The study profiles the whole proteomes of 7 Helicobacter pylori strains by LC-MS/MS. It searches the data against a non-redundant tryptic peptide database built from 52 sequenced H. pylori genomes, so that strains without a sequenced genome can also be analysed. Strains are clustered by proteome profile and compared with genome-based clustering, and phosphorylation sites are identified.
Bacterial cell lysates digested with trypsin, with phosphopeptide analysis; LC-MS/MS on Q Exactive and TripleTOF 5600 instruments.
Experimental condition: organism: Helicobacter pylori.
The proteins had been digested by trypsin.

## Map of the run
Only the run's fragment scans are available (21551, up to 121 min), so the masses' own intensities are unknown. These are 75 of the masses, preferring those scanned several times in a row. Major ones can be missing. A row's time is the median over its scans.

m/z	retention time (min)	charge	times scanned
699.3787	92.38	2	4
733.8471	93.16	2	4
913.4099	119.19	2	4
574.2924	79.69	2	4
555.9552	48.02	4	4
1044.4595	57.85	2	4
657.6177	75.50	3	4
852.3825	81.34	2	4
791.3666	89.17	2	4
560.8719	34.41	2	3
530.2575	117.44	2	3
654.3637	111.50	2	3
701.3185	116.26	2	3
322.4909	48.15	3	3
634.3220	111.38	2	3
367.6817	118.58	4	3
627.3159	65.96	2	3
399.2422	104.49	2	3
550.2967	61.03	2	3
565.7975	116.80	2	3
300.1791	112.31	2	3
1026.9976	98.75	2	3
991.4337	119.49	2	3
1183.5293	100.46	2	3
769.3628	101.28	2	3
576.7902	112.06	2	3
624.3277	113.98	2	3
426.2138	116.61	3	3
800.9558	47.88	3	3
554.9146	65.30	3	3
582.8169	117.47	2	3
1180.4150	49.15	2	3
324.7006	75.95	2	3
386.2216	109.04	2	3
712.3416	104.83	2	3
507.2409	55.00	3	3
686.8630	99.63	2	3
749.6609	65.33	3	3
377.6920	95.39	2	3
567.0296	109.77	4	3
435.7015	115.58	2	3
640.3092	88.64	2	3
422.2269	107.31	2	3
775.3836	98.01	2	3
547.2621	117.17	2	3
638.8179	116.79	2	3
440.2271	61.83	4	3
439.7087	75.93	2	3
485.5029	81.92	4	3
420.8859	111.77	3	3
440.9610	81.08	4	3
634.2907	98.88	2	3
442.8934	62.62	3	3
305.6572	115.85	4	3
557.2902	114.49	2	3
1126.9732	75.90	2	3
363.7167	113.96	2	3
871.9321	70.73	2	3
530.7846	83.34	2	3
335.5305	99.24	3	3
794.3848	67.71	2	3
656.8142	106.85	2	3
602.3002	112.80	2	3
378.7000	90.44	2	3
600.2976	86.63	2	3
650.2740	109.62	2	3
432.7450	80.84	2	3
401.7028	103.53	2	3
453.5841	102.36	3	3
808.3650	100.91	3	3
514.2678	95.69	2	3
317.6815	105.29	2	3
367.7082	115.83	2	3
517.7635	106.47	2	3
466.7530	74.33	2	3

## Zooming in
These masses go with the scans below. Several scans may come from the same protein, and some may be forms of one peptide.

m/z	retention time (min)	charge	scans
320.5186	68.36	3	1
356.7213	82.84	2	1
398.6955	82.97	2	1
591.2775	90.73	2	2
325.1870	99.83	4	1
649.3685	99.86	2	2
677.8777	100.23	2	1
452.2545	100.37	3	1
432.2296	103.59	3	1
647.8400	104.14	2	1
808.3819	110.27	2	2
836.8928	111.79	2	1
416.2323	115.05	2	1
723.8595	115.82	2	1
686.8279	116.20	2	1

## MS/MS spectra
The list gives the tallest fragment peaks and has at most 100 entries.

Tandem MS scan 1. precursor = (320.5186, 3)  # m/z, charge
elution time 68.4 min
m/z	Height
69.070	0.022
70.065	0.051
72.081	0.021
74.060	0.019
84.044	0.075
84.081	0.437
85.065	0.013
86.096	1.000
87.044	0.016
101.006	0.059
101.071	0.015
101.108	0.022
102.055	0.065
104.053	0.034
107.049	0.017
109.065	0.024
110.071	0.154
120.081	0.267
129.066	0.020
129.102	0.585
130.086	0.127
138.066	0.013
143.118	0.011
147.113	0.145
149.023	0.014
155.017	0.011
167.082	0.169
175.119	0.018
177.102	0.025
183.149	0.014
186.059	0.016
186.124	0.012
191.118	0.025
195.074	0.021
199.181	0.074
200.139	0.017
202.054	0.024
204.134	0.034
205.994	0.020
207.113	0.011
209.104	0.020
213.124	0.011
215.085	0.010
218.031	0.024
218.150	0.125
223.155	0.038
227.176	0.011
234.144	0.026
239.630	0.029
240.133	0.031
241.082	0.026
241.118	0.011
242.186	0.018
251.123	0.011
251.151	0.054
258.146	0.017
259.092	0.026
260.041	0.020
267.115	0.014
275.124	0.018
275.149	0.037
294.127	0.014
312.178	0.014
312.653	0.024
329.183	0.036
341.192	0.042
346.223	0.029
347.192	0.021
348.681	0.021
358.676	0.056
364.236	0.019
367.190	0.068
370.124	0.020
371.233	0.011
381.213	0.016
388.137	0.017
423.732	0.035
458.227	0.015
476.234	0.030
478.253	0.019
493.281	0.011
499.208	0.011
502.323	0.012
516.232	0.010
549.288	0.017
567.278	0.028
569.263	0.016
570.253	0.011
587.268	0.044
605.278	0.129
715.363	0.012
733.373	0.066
Assigned peaks: 147.113 y1, 74.060 y1++, 218.150 y2, 347.192 y3, 476.234 y4, 605.278 y5, 733.373 y6, 367.190 y6++, 423.732 y7++, 227.176 b2, 129.102 y1-H2O, 130.086 y1-NH3, 200.139 y2-H2O, 329.183 y3-H2O, 458.227 y4-H2O, 587.268 y5-H2O, 715.363 y6-H2O, 358.676 y6-NH3++, 234.144 b4-NH3++, 199.181 a2, 370.124 int. EEE-H2O, 388.137 int. EEE, 516.232 int. KEEE, 84.044 imm. E-H2O, 84.081 imm. K-NH3, 86.096 imm. L/I, 101.108 imm. K, 102.055 imm. E
Possible identities:
* LIKEEEAK (confident, 99%)
Source protein: UPF0323 lipoprotein jhp_0217 (jhp_0217, Q9ZMK2) (or a close relative)

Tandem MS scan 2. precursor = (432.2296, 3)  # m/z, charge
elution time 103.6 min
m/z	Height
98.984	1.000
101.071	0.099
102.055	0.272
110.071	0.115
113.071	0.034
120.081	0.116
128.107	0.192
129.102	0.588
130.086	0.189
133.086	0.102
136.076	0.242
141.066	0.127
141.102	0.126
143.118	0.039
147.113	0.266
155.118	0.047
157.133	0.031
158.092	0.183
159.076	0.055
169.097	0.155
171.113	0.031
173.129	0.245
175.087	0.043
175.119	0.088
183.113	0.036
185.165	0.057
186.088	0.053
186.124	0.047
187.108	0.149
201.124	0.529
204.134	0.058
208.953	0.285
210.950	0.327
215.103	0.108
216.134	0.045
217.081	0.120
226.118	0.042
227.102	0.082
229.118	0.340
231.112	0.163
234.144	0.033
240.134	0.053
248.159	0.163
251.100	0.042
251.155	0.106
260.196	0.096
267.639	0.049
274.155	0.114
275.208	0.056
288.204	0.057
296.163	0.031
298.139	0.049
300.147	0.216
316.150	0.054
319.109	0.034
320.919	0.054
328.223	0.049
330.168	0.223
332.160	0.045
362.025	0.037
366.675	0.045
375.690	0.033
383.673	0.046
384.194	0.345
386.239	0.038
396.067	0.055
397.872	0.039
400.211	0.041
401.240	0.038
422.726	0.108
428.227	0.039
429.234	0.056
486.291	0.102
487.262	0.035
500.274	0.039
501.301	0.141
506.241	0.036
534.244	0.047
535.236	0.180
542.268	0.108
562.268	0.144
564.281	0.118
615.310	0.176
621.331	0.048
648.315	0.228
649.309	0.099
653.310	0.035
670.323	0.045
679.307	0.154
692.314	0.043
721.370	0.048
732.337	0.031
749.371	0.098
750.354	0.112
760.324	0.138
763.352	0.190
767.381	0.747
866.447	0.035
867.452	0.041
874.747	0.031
Assigned peaks: 147.113 y1, 234.144 y2, 428.227 y4, 542.268 y5, 670.323 y6, 767.381 y7, 384.194 y7++, 866.447 y8, 201.124 b2, 316.150 b3, 429.234 b4, 867.452 b8, 129.102 y1-H2O, 130.086 y1-NH3, 216.134 y2-H2O, 749.371 y7-H2O, 750.354 y7-NH3, 183.113 b2-H2O, 298.139 b3-H2O, 173.129 a2, 401.240 a4, 330.168 int. TDI, 534.244 int. PQNGH, 101.071 imm. Q, 110.071 imm. H
Possible identities:
* VTDIVPQNGHSK (confident, 99%)
Source protein: Cadmium, zinc and cobalt-transporting ATPase (cadA, Q59465)

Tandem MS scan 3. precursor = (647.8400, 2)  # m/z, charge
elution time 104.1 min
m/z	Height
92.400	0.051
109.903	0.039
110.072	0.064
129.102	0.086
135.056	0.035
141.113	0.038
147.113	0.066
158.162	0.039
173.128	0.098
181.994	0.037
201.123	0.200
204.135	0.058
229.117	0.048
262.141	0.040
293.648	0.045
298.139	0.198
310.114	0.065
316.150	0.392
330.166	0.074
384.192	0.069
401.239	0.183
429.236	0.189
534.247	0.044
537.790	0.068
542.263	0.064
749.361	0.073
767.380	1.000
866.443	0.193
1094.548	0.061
The same neutral mass as scan 2, in a different charge state. Shared peaks include scan 2's b2, b3, b4, y1, y5, y7, y7++ and y8.
Assigned peaks: 147.113 y1, 542.263 y5, 767.380 y7, 384.192 y7++, 866.443 y8, 1094.548 y10, 201.123 b2, 316.150 b3, 429.236 b4, 129.102 y1-H2O, 749.361 y7-H2O, 298.139 b3-H2O, 173.128 a2, 401.239 a4, 229.117 int. DI, 330.166 int. TDI, 110.072 imm. H
Possible identities:
* VTDIVPQNGHSK (confident, 99%)
Source protein: Cadmium, zinc and cobalt-transporting ATPase (cadA, Q59465)

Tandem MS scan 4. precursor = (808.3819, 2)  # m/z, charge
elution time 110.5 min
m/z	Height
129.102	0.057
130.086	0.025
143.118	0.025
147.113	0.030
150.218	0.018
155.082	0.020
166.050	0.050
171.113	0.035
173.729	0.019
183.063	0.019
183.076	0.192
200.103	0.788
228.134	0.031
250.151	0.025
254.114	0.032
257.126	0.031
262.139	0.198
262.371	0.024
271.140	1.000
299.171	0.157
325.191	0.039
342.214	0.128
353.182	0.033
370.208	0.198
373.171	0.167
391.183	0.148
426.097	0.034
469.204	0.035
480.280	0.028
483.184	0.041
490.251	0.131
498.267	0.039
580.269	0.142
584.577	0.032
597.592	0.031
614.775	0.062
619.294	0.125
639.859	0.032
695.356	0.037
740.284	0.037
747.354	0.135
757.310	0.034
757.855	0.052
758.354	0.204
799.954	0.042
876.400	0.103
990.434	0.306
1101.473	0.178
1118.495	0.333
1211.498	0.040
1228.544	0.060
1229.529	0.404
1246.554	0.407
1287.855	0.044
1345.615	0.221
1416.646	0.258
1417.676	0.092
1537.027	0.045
Assigned peaks: 147.113 y1, 262.139 y2, 391.183 y3, 490.251 y4, 619.294 y5, 747.354 y6, 876.400 y7, 990.434 y8, 1118.495 y9, 1246.554 y10, 1345.615 y11, 200.103 b2, 271.140 b3, 370.208 b4, 498.267 b5, 129.102 y1-H2O, 130.086 y1-NH3, 373.171 y3-H2O, 1101.473 y9-NH3, 1228.544 y10-H2O, 1229.529 y10-NH3, 614.775 y10-H2O++, 183.076 b2-NH3, 254.114 b3-NH3, 353.182 b4-NH3, 342.214 a4, 143.118 int. AV-CO, 171.113 int. AV, 228.134 int. VQ, 257.126 int. QQ, 299.171 int. QAV
Possible identities:
* AQAVQQNEQEVEDK (confident, 99%)
Source protein: DUF3972 domain-containing protein (EGM89_06840, A0AB74KKQ4)

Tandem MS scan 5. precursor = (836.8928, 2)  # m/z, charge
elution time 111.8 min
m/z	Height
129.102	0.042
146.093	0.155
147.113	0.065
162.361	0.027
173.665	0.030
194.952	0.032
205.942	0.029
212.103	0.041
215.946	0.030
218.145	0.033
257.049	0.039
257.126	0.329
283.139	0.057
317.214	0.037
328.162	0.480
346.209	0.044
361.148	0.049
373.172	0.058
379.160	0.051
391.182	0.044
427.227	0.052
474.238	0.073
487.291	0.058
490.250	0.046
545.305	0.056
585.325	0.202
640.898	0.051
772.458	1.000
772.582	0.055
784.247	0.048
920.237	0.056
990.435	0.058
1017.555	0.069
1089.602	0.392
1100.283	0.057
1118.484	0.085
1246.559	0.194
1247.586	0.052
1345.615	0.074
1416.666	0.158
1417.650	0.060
Relative to scan 4, the neutral mass is about 57.02 Da heavier. Recurring here: that scan's y1, y3, y4, y8, y9, y10 and y11. Shifted by that mass: scan 4's b2 to 257.126, b3 to 328.162, b4 to 427.227.
Assigned peaks: 147.113 y1, 391.182 y3, 490.250 y4, 990.435 y8, 1118.484 y9, 1246.559 y10, 1345.615 y11, 1416.666 y12, 257.126 b2, 328.162 b3, 427.227 b4, 129.102 y1-H2O, 373.172 y3-H2O
Possible identities:
* (cam)-AQAVQQNEQEVEDK (leaning, 70%)
Source protein: DUF3972 domain-containing protein (EGM89_06840, A0AB74KKQ4), if the peptide is right

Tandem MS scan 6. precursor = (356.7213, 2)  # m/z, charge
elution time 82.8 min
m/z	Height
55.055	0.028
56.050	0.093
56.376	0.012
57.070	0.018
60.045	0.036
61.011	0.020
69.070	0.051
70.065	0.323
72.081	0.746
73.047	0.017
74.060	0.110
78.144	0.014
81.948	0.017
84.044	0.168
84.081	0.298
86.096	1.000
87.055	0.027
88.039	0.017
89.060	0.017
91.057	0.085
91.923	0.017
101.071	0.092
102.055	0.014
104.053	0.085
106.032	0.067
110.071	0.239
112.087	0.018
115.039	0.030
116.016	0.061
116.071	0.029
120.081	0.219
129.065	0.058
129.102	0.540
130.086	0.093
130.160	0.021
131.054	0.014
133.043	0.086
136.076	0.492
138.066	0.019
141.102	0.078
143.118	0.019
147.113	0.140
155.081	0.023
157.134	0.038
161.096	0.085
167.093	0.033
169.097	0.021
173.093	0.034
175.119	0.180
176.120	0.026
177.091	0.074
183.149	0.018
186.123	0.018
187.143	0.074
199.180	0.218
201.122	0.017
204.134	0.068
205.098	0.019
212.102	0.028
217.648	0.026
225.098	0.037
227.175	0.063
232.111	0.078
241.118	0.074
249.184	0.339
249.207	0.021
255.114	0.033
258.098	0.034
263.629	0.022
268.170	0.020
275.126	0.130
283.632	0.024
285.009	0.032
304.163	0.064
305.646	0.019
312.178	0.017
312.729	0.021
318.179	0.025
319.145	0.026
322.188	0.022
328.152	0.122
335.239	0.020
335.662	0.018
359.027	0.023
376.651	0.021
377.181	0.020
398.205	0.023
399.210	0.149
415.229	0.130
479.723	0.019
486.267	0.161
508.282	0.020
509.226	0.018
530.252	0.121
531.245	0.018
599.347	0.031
Assigned peaks: 147.113 y1, 204.134 y2, 318.179 y3, 415.229 y4, 486.267 y5, 599.347 y6, 227.175 b2, 129.102 y1-H2O, 130.086 y1-NH3, 186.123 y2-H2O, 398.205 y4-NH3, 199.180 a2, 70.065 imm. P, 84.081 imm. K-NH3, 86.096 imm. L/I, 87.055 imm. N
Possible identities:
* IIAPNGK (fairly confident, 95%)
Source protein: N-carbomoyl-D-amino acid amidohydrolase (BIZ48_00955, A0A1Q9JBG5)

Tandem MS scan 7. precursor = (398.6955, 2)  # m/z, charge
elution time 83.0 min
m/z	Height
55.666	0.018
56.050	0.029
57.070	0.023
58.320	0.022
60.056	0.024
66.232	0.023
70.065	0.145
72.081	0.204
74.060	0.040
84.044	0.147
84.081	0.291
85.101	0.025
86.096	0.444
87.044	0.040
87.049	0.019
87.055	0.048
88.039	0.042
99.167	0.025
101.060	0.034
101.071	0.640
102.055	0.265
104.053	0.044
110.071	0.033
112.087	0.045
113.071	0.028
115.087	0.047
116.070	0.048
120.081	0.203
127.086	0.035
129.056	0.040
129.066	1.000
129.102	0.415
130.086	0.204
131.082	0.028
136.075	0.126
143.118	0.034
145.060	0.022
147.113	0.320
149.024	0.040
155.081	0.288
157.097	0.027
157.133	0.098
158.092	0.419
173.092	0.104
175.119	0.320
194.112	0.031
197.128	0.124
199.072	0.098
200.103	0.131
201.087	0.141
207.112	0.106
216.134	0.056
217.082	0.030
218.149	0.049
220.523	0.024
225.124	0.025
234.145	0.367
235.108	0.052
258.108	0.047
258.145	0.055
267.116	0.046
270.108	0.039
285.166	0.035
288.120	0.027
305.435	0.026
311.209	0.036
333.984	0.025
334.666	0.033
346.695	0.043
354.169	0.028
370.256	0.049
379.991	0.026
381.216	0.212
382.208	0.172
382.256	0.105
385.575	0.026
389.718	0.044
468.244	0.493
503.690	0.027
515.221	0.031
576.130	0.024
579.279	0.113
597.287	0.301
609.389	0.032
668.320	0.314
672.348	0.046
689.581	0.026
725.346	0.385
Assigned peaks: 147.113 y1, 234.145 y2, 381.216 y3, 468.244 y4, 597.287 y5, 668.320 y6, 334.666 y6++, 725.346 y7, 129.066 b2, 200.103 b3, 129.102 y1-H2O, 130.086 y1-NH3, 216.134 y2-H2O, 579.279 y5-H2O, 354.169 y7-H2O++, 101.071 a2, 173.092 int. AE-CO, 199.072 int. ES-H2O, 201.087 int. AE, 207.112 int. SF-CO, 217.082 int. ES, 235.108 int. SF, 258.108 int. GAE, 270.108 int. AES-H2O, 288.120 int. AES, 84.044 imm. E-H2O, 84.081 imm. K-NH3, 102.055 imm. E, 120.081 imm. F
Possible identities:
* AGAESFSK (confident, 99%)
Source protein: Outer membrane beta-barrel protein HofF (hofF, A0AB37V2W3)

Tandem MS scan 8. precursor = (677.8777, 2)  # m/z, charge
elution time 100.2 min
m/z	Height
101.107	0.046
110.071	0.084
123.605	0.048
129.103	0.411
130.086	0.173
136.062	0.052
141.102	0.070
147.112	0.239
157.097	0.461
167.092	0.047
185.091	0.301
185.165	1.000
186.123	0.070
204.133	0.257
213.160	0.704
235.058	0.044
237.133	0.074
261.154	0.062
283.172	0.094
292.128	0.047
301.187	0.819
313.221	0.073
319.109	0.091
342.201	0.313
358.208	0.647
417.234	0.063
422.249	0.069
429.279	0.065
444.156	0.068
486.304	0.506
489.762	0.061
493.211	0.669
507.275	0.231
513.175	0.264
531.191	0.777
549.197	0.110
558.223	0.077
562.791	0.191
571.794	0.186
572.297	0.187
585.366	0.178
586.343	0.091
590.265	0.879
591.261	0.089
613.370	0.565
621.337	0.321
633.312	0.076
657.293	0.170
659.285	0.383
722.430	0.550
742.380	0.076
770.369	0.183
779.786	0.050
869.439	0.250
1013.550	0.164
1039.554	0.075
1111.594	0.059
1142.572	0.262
Assigned peaks: 147.112 y1, 204.133 y2, 301.187 y3, 486.304 y4, 585.366 y5, 722.430 y6, 1013.550 y8, 507.275 y8++, 1142.572 y9, 571.794 y9++, 621.337 y10++, 213.160 b2, 342.201 b3, 633.312 b5, 770.369 b6, 869.439 b7, 129.103 y1-H2O, 130.086 y1-NH3, 186.123 y2-H2O, 283.172 y3-H2O, 417.234 y7-NH3++, 562.791 y9-H2O++, 185.165 a2, 742.380 a6, 237.133 int. HV, 292.128 int. YQ, 422.249 int. HVK(cam), 558.223 int. EYQH, 101.107 imm. K, 110.071 imm. H, 572.297 y9++ iso1
Possible identities:
* IVEYQHVK(cam)PGK (leaning, 75%)
Source protein: Elongation factor P (efp, P56004), if the peptide is right

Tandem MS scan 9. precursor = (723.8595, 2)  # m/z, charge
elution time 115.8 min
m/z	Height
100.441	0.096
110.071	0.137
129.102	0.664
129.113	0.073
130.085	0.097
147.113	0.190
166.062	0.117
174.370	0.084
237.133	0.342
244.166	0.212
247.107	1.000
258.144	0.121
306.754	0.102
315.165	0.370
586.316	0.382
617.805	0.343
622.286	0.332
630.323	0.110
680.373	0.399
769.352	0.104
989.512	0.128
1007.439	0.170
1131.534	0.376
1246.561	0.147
Assigned peaks: -
Possible identities: no reliable match

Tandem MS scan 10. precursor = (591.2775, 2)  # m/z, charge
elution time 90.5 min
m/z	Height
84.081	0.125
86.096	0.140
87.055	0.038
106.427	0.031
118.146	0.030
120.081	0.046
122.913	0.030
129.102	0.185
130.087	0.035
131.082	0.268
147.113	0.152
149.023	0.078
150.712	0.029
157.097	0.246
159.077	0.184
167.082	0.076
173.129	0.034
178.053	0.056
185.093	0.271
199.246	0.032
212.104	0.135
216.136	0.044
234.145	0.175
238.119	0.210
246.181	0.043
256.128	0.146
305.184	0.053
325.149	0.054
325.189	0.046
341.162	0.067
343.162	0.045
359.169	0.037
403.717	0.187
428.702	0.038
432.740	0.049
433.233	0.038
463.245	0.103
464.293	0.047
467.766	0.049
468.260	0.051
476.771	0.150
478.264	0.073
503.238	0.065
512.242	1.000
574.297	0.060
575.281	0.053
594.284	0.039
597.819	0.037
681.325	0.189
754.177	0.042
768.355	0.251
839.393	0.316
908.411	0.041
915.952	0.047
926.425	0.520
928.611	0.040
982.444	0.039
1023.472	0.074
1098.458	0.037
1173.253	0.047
Assigned peaks: 147.113 y1, 234.145 y2, 305.184 y3, 463.245 y5, 594.284 y6, 681.325 y7, 341.162 y7++, 768.355 y8, 839.393 y9, 926.425 y10, 1023.472 y11, 512.242 y11++, 159.077 b2, 256.128 b3, 343.162 b4, 129.102 y1-H2O, 130.087 y1-NH3, 216.136 y2-H2O, 908.411 y10-H2O, 503.238 y11-H2O++, 238.119 b3-H2O, 325.149 b4-H2O, 131.082 a2, 157.097 int. PS-CO, 167.082 int. PS-H2O, 185.093 int. PS, 84.081 imm. K-NH3
Possible identities:
* SAPSASSMGTASK (confident, 99%)
Source protein: UPF0323 lipoprotein jhp_0217 (jhp_0217, Q9ZMK2)

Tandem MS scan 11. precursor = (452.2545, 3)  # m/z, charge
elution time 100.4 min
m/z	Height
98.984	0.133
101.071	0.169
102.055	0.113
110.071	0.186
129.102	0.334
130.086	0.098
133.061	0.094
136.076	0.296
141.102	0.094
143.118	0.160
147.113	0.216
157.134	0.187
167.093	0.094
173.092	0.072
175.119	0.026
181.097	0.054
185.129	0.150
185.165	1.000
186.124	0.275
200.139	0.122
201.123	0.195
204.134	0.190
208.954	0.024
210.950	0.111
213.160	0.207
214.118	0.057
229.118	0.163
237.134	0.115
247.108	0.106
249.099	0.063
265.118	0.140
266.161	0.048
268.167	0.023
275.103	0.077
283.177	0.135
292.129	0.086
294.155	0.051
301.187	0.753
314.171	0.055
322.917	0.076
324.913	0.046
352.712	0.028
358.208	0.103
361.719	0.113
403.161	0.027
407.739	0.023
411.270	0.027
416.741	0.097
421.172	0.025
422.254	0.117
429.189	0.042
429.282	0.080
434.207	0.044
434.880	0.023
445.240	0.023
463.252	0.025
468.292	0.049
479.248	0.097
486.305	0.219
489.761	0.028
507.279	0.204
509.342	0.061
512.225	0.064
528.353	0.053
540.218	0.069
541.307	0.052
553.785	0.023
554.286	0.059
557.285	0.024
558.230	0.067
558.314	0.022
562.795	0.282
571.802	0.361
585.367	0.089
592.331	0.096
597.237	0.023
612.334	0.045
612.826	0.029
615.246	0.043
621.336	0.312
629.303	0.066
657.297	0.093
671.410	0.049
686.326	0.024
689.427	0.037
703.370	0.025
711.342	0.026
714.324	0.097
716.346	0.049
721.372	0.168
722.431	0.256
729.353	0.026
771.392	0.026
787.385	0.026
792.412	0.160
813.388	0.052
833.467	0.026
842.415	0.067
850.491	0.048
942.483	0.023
Assigned peaks: 147.113 y1, 204.134 y2, 301.187 y3, 429.282 y4, 528.353 y5, 722.431 y6, 361.719 y6++, 850.491 y7, 507.279 y8++, 571.802 y9++, 621.336 y10++, 213.160 b2, 129.102 y1-H2O, 130.086 y1-NH3, 186.124 y2-H2O, 283.177 y3-H2O, 411.270 y4-H2O, 833.467 y7-NH3, 562.795 y9-H2O++, 612.334 y10-H2O++, 612.826 y10-NH3++, 185.165 a2, 201.123 int. VE-CO, 229.118 int. VE, 266.161 int. H(cam)V-CO, 292.129 int. YQ, 294.155 int. H(cam)V, 403.161 int. EYQ-H2O, 421.172 int. EYQ, 422.254 int. H(cam)VK, 101.071 imm. Q, 102.055 imm. E, 110.071 imm. H, 136.076 imm. Y
Possible identities:
* IVEYQH(cam)VKPGK (tentative, 55%)
* IVEYQHVK(cam)PGK (doubtful, 15%)
The doubt is over which residue is modified.
Source protein: Elongation factor P (efp, P56004), if the peptide is right

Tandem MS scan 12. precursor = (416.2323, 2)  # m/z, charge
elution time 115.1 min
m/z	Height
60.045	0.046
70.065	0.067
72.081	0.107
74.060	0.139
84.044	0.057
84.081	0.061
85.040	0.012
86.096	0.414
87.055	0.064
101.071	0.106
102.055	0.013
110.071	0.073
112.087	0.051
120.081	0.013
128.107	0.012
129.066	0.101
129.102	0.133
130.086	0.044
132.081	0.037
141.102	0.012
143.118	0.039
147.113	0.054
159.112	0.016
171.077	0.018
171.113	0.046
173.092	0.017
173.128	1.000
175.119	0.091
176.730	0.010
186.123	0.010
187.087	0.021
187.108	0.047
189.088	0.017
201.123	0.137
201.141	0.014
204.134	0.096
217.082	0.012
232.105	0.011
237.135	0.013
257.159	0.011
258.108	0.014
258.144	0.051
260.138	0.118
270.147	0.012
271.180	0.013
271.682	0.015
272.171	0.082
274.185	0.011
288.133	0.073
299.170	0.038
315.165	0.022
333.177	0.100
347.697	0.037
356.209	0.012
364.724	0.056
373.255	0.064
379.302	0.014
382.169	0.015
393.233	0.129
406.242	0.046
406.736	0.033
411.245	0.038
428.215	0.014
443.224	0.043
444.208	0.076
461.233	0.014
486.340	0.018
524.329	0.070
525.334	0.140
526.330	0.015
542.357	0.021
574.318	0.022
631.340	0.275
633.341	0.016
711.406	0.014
Assigned peaks: 147.113 y1, 333.177 y2, 461.233 y3, 574.318 y4, 631.340 y5, 201.123 b2, 258.144 b3, 129.102 y1-H2O, 130.086 y1-NH3, 315.165 y2-H2O, 443.224 y3-H2O, 444.208 y3-NH3, 60.045 a1, 173.128 a2, 143.118 int. LG-CO, 171.113 int. LG, 299.170 int. GLQ, 428.215 int. LQE(cam), 84.044 imm. Q-NH3, 84.081 imm. K-NH3, 86.096 imm. L/I, 101.071 imm. Q
Possible identities:
* SLGLQE(cam)K (leaning, 70%)
Source protein: Large ribosomal subunit protein uL23 (rplW, P66119), if the peptide is right

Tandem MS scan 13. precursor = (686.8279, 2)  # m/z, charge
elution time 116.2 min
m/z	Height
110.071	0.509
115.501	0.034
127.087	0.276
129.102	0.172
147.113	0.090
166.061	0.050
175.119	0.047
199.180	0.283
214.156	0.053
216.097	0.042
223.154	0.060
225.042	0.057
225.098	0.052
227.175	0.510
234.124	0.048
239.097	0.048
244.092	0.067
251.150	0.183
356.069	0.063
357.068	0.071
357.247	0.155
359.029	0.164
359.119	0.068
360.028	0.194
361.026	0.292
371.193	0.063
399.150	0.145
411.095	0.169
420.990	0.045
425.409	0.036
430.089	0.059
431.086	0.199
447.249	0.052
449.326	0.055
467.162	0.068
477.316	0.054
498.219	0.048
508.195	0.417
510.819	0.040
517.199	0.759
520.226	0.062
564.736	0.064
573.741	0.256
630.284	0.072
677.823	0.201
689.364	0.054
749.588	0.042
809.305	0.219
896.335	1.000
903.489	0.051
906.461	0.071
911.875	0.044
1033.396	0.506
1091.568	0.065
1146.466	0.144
Assigned peaks: 175.119 y1, 520.226 y4, 809.305 y6, 896.335 y7, 1033.396 y8, 517.199 y8++, 1146.466 y9, 573.741 y9++, 630.284 y10++, 227.175 b2, 477.316 b4, 508.195 y8-H2O++, 564.736 y9-H2O++, 199.180 a2, 449.326 a4, 677.823 precursor-H2O++, 223.154 int. IH-CO, 225.098 int. HS, 251.150 int. IH, 110.071 imm. H
Possible identities:
* ILIHSC(cam)EQC(cam)GR (confident, 99%)
Source protein: Ribosomal RNA small subunit methyltransferase E (RGC63_06595, A0AAW9KWB5)

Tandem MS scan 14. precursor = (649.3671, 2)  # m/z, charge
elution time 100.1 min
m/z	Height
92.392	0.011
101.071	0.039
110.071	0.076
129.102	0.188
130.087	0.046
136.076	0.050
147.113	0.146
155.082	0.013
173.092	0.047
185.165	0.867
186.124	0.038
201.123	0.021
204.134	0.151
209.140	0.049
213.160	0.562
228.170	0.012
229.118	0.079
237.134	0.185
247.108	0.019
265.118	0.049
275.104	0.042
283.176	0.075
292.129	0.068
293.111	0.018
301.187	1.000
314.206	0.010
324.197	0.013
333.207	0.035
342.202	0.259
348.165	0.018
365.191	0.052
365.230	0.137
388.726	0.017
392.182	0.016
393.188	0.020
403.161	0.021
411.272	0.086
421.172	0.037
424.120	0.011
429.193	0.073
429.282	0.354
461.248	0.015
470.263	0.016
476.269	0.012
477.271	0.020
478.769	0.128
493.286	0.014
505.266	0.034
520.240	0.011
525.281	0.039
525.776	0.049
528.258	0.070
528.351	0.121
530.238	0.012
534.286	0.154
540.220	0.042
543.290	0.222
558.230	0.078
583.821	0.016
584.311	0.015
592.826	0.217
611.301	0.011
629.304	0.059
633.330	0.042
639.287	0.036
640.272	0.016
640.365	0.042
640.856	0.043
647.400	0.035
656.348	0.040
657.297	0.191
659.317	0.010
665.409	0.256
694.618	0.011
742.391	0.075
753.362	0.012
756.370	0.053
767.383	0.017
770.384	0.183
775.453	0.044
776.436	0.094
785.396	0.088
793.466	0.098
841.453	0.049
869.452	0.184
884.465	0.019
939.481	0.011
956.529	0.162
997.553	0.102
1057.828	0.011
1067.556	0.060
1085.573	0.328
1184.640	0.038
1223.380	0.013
Assigned peaks: 147.113 y1, 204.134 y2, 301.187 y3, 429.282 y4, 528.351 y5, 665.409 y6, 333.207 y6++, 793.466 y7, 956.529 y8, 478.769 y8++, 1085.573 y9, 543.290 y9++, 1184.640 y10, 592.826 y10++, 213.160 b2, 342.202 b3, 505.266 b4, 633.330 b5, 770.384 b6, 869.452 b7, 997.553 b8, 129.102 y1-H2O, 130.087 y1-NH3, 186.124 y2-H2O, 283.176 y3-H2O, 411.272 y4-H2O, 776.436 y7-NH3, 388.726 y7-NH3++, 1067.556 y9-H2O, 534.286 y9-H2O++, 583.821 y10-H2O++, 584.311 y10-NH3++, 753.362 b6-NH3, 185.165 a2, 314.206 a3, 477.271 a4, 742.391 a6, 841.453 a7, 640.365 precursor-H2O++, 640.856 precursor-NH3++, 155.082 int. PG, 201.123 int. VE-CO, 209.140 int. HV-CO, 228.170 int. VK, 229.118 int. VE, 237.134 int. HV, 265.118 int. EY-CO, 275.104 int. EY-H2O, 292.129 int. YQ, 293.111 int. EY, 365.191 int. QHV, 365.230 int. HVK, 392.182 int. VEY, 403.161 int. EYQ-H2O, 421.172 int. EYQ, 493.286 int. QHVK, 520.240 int. VEYQ, 528.258 int. YQHV, 558.230 int. EYQH, 101.071 imm. Q, 110.071 imm. H, 136.076 imm. Y
Possible identities:
* IVEYQHVKPGK (confident, 99%)
Source protein: Elongation factor P (efp, P56004)

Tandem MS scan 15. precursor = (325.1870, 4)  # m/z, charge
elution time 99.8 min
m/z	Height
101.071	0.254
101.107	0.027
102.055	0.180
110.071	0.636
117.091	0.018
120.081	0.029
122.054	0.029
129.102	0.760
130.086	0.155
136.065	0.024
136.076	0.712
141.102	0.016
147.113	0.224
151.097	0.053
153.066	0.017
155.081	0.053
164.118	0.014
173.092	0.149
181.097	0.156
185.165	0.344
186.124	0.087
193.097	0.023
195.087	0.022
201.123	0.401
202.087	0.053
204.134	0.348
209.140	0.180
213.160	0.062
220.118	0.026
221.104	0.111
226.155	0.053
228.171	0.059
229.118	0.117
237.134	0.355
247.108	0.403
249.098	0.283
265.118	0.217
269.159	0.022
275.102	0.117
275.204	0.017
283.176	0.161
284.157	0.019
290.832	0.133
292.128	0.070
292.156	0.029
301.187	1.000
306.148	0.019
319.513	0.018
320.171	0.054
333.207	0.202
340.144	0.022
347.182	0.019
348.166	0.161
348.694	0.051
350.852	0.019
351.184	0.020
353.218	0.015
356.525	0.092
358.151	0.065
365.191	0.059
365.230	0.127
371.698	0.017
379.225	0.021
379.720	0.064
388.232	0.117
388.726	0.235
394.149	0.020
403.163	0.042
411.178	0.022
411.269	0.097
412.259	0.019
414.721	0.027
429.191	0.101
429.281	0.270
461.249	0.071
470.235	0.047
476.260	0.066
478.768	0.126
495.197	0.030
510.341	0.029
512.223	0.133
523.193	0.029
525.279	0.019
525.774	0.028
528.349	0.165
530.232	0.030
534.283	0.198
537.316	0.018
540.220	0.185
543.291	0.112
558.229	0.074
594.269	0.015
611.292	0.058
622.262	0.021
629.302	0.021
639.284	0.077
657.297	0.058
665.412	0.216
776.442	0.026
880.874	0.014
The same neutral mass as scan 14, in a different charge state and at about the same time. Recurring here: scan 14's y2, y3, y4, y5, y6, y6++, y8++ and y9++.
Assigned peaks: 147.113 y1, 204.134 y2, 301.187 y3, 151.097 y3++, 429.281 y4, 528.349 y5, 665.412 y6, 333.207 y6++, 478.768 y8++, 319.513 y8+++, 543.291 y9++, 213.160 b2, 129.102 y1-H2O, 130.086 y1-NH3, 186.124 y2-H2O, 283.176 y3-H2O, 284.157 y3-NH3, 411.269 y4-H2O, 412.259 y4-NH3, 776.442 y7-NH3, 388.726 y7-NH3++, 534.283 y9-H2O++, 185.165 a2, 155.081 int. PG, 201.123 int. VE-CO, 209.140 int. HV-CO, 226.155 int. KP, 228.171 int. VK, 229.118 int. VE, 237.134 int. HV, 292.128 int. YQ, 365.191 int. QHV, 365.230 int. HVK, 558.229 int. EYQH, 101.071 imm. Q, 101.107 imm. K, 102.055 imm. E, 110.071 imm. H, 136.076 imm. Y
Possible identities:
* IVEYQHVKPGK (confident, 99%)
Source protein: Elongation factor P (efp, P56004)

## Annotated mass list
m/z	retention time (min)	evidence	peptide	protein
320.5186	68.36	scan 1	LIKEEEAK	jhp_0217 (or a close relative)
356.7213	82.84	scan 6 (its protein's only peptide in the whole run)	IIAPNGK	N-carbomoyl-D-amino acid amidohydrolase (A0A1Q9JBG5) (rests on one peptide)
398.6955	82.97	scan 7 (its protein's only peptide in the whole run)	AGAESFSK	hofF (rests on one peptide)
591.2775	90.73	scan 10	SAPSASSMGTASK	jhp_0217
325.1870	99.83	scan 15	IVEYQHVKPGK	efp
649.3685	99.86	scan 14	IVEYQHVKPGK	efp
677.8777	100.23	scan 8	IVEYQHVK(cam)PGK (uncertain)	efp, if the peptide is right
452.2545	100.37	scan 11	IVEYQH(cam)VKPGK (uncertain)	efp, if the peptide is right
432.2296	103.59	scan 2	VTDIVPQNGHSK	cadA
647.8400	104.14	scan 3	VTDIVPQNGHSK	cadA
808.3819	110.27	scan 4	AQAVQQNEQEVEDK	DUF3972 domain-containing protein (A0AB74KKQ4)
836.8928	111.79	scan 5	(cam)-AQAVQQNEQEVEDK (uncertain)	DUF3972 domain-containing protein (A0AB74KKQ4), if the peptide is right
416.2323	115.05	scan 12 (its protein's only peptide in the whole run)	SLGLQE(cam)K (uncertain)	rplW, if the peptide is right (rests on one peptide)
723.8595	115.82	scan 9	unknown	-
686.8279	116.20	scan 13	ILIHSC(cam)EQC(cam)GR	Ribosomal RNA small subunit methyltransferase E (A0AAW9KWB5)

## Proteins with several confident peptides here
- Scans 1 and 10: 2 peptides of UPF0323 lipoprotein jhp_0217 (jhp_0217, Q9ZMK2). These scans cover residues 95-102 and 177-189 of its 215 residues. 1 of the peptides could also come from a close relative.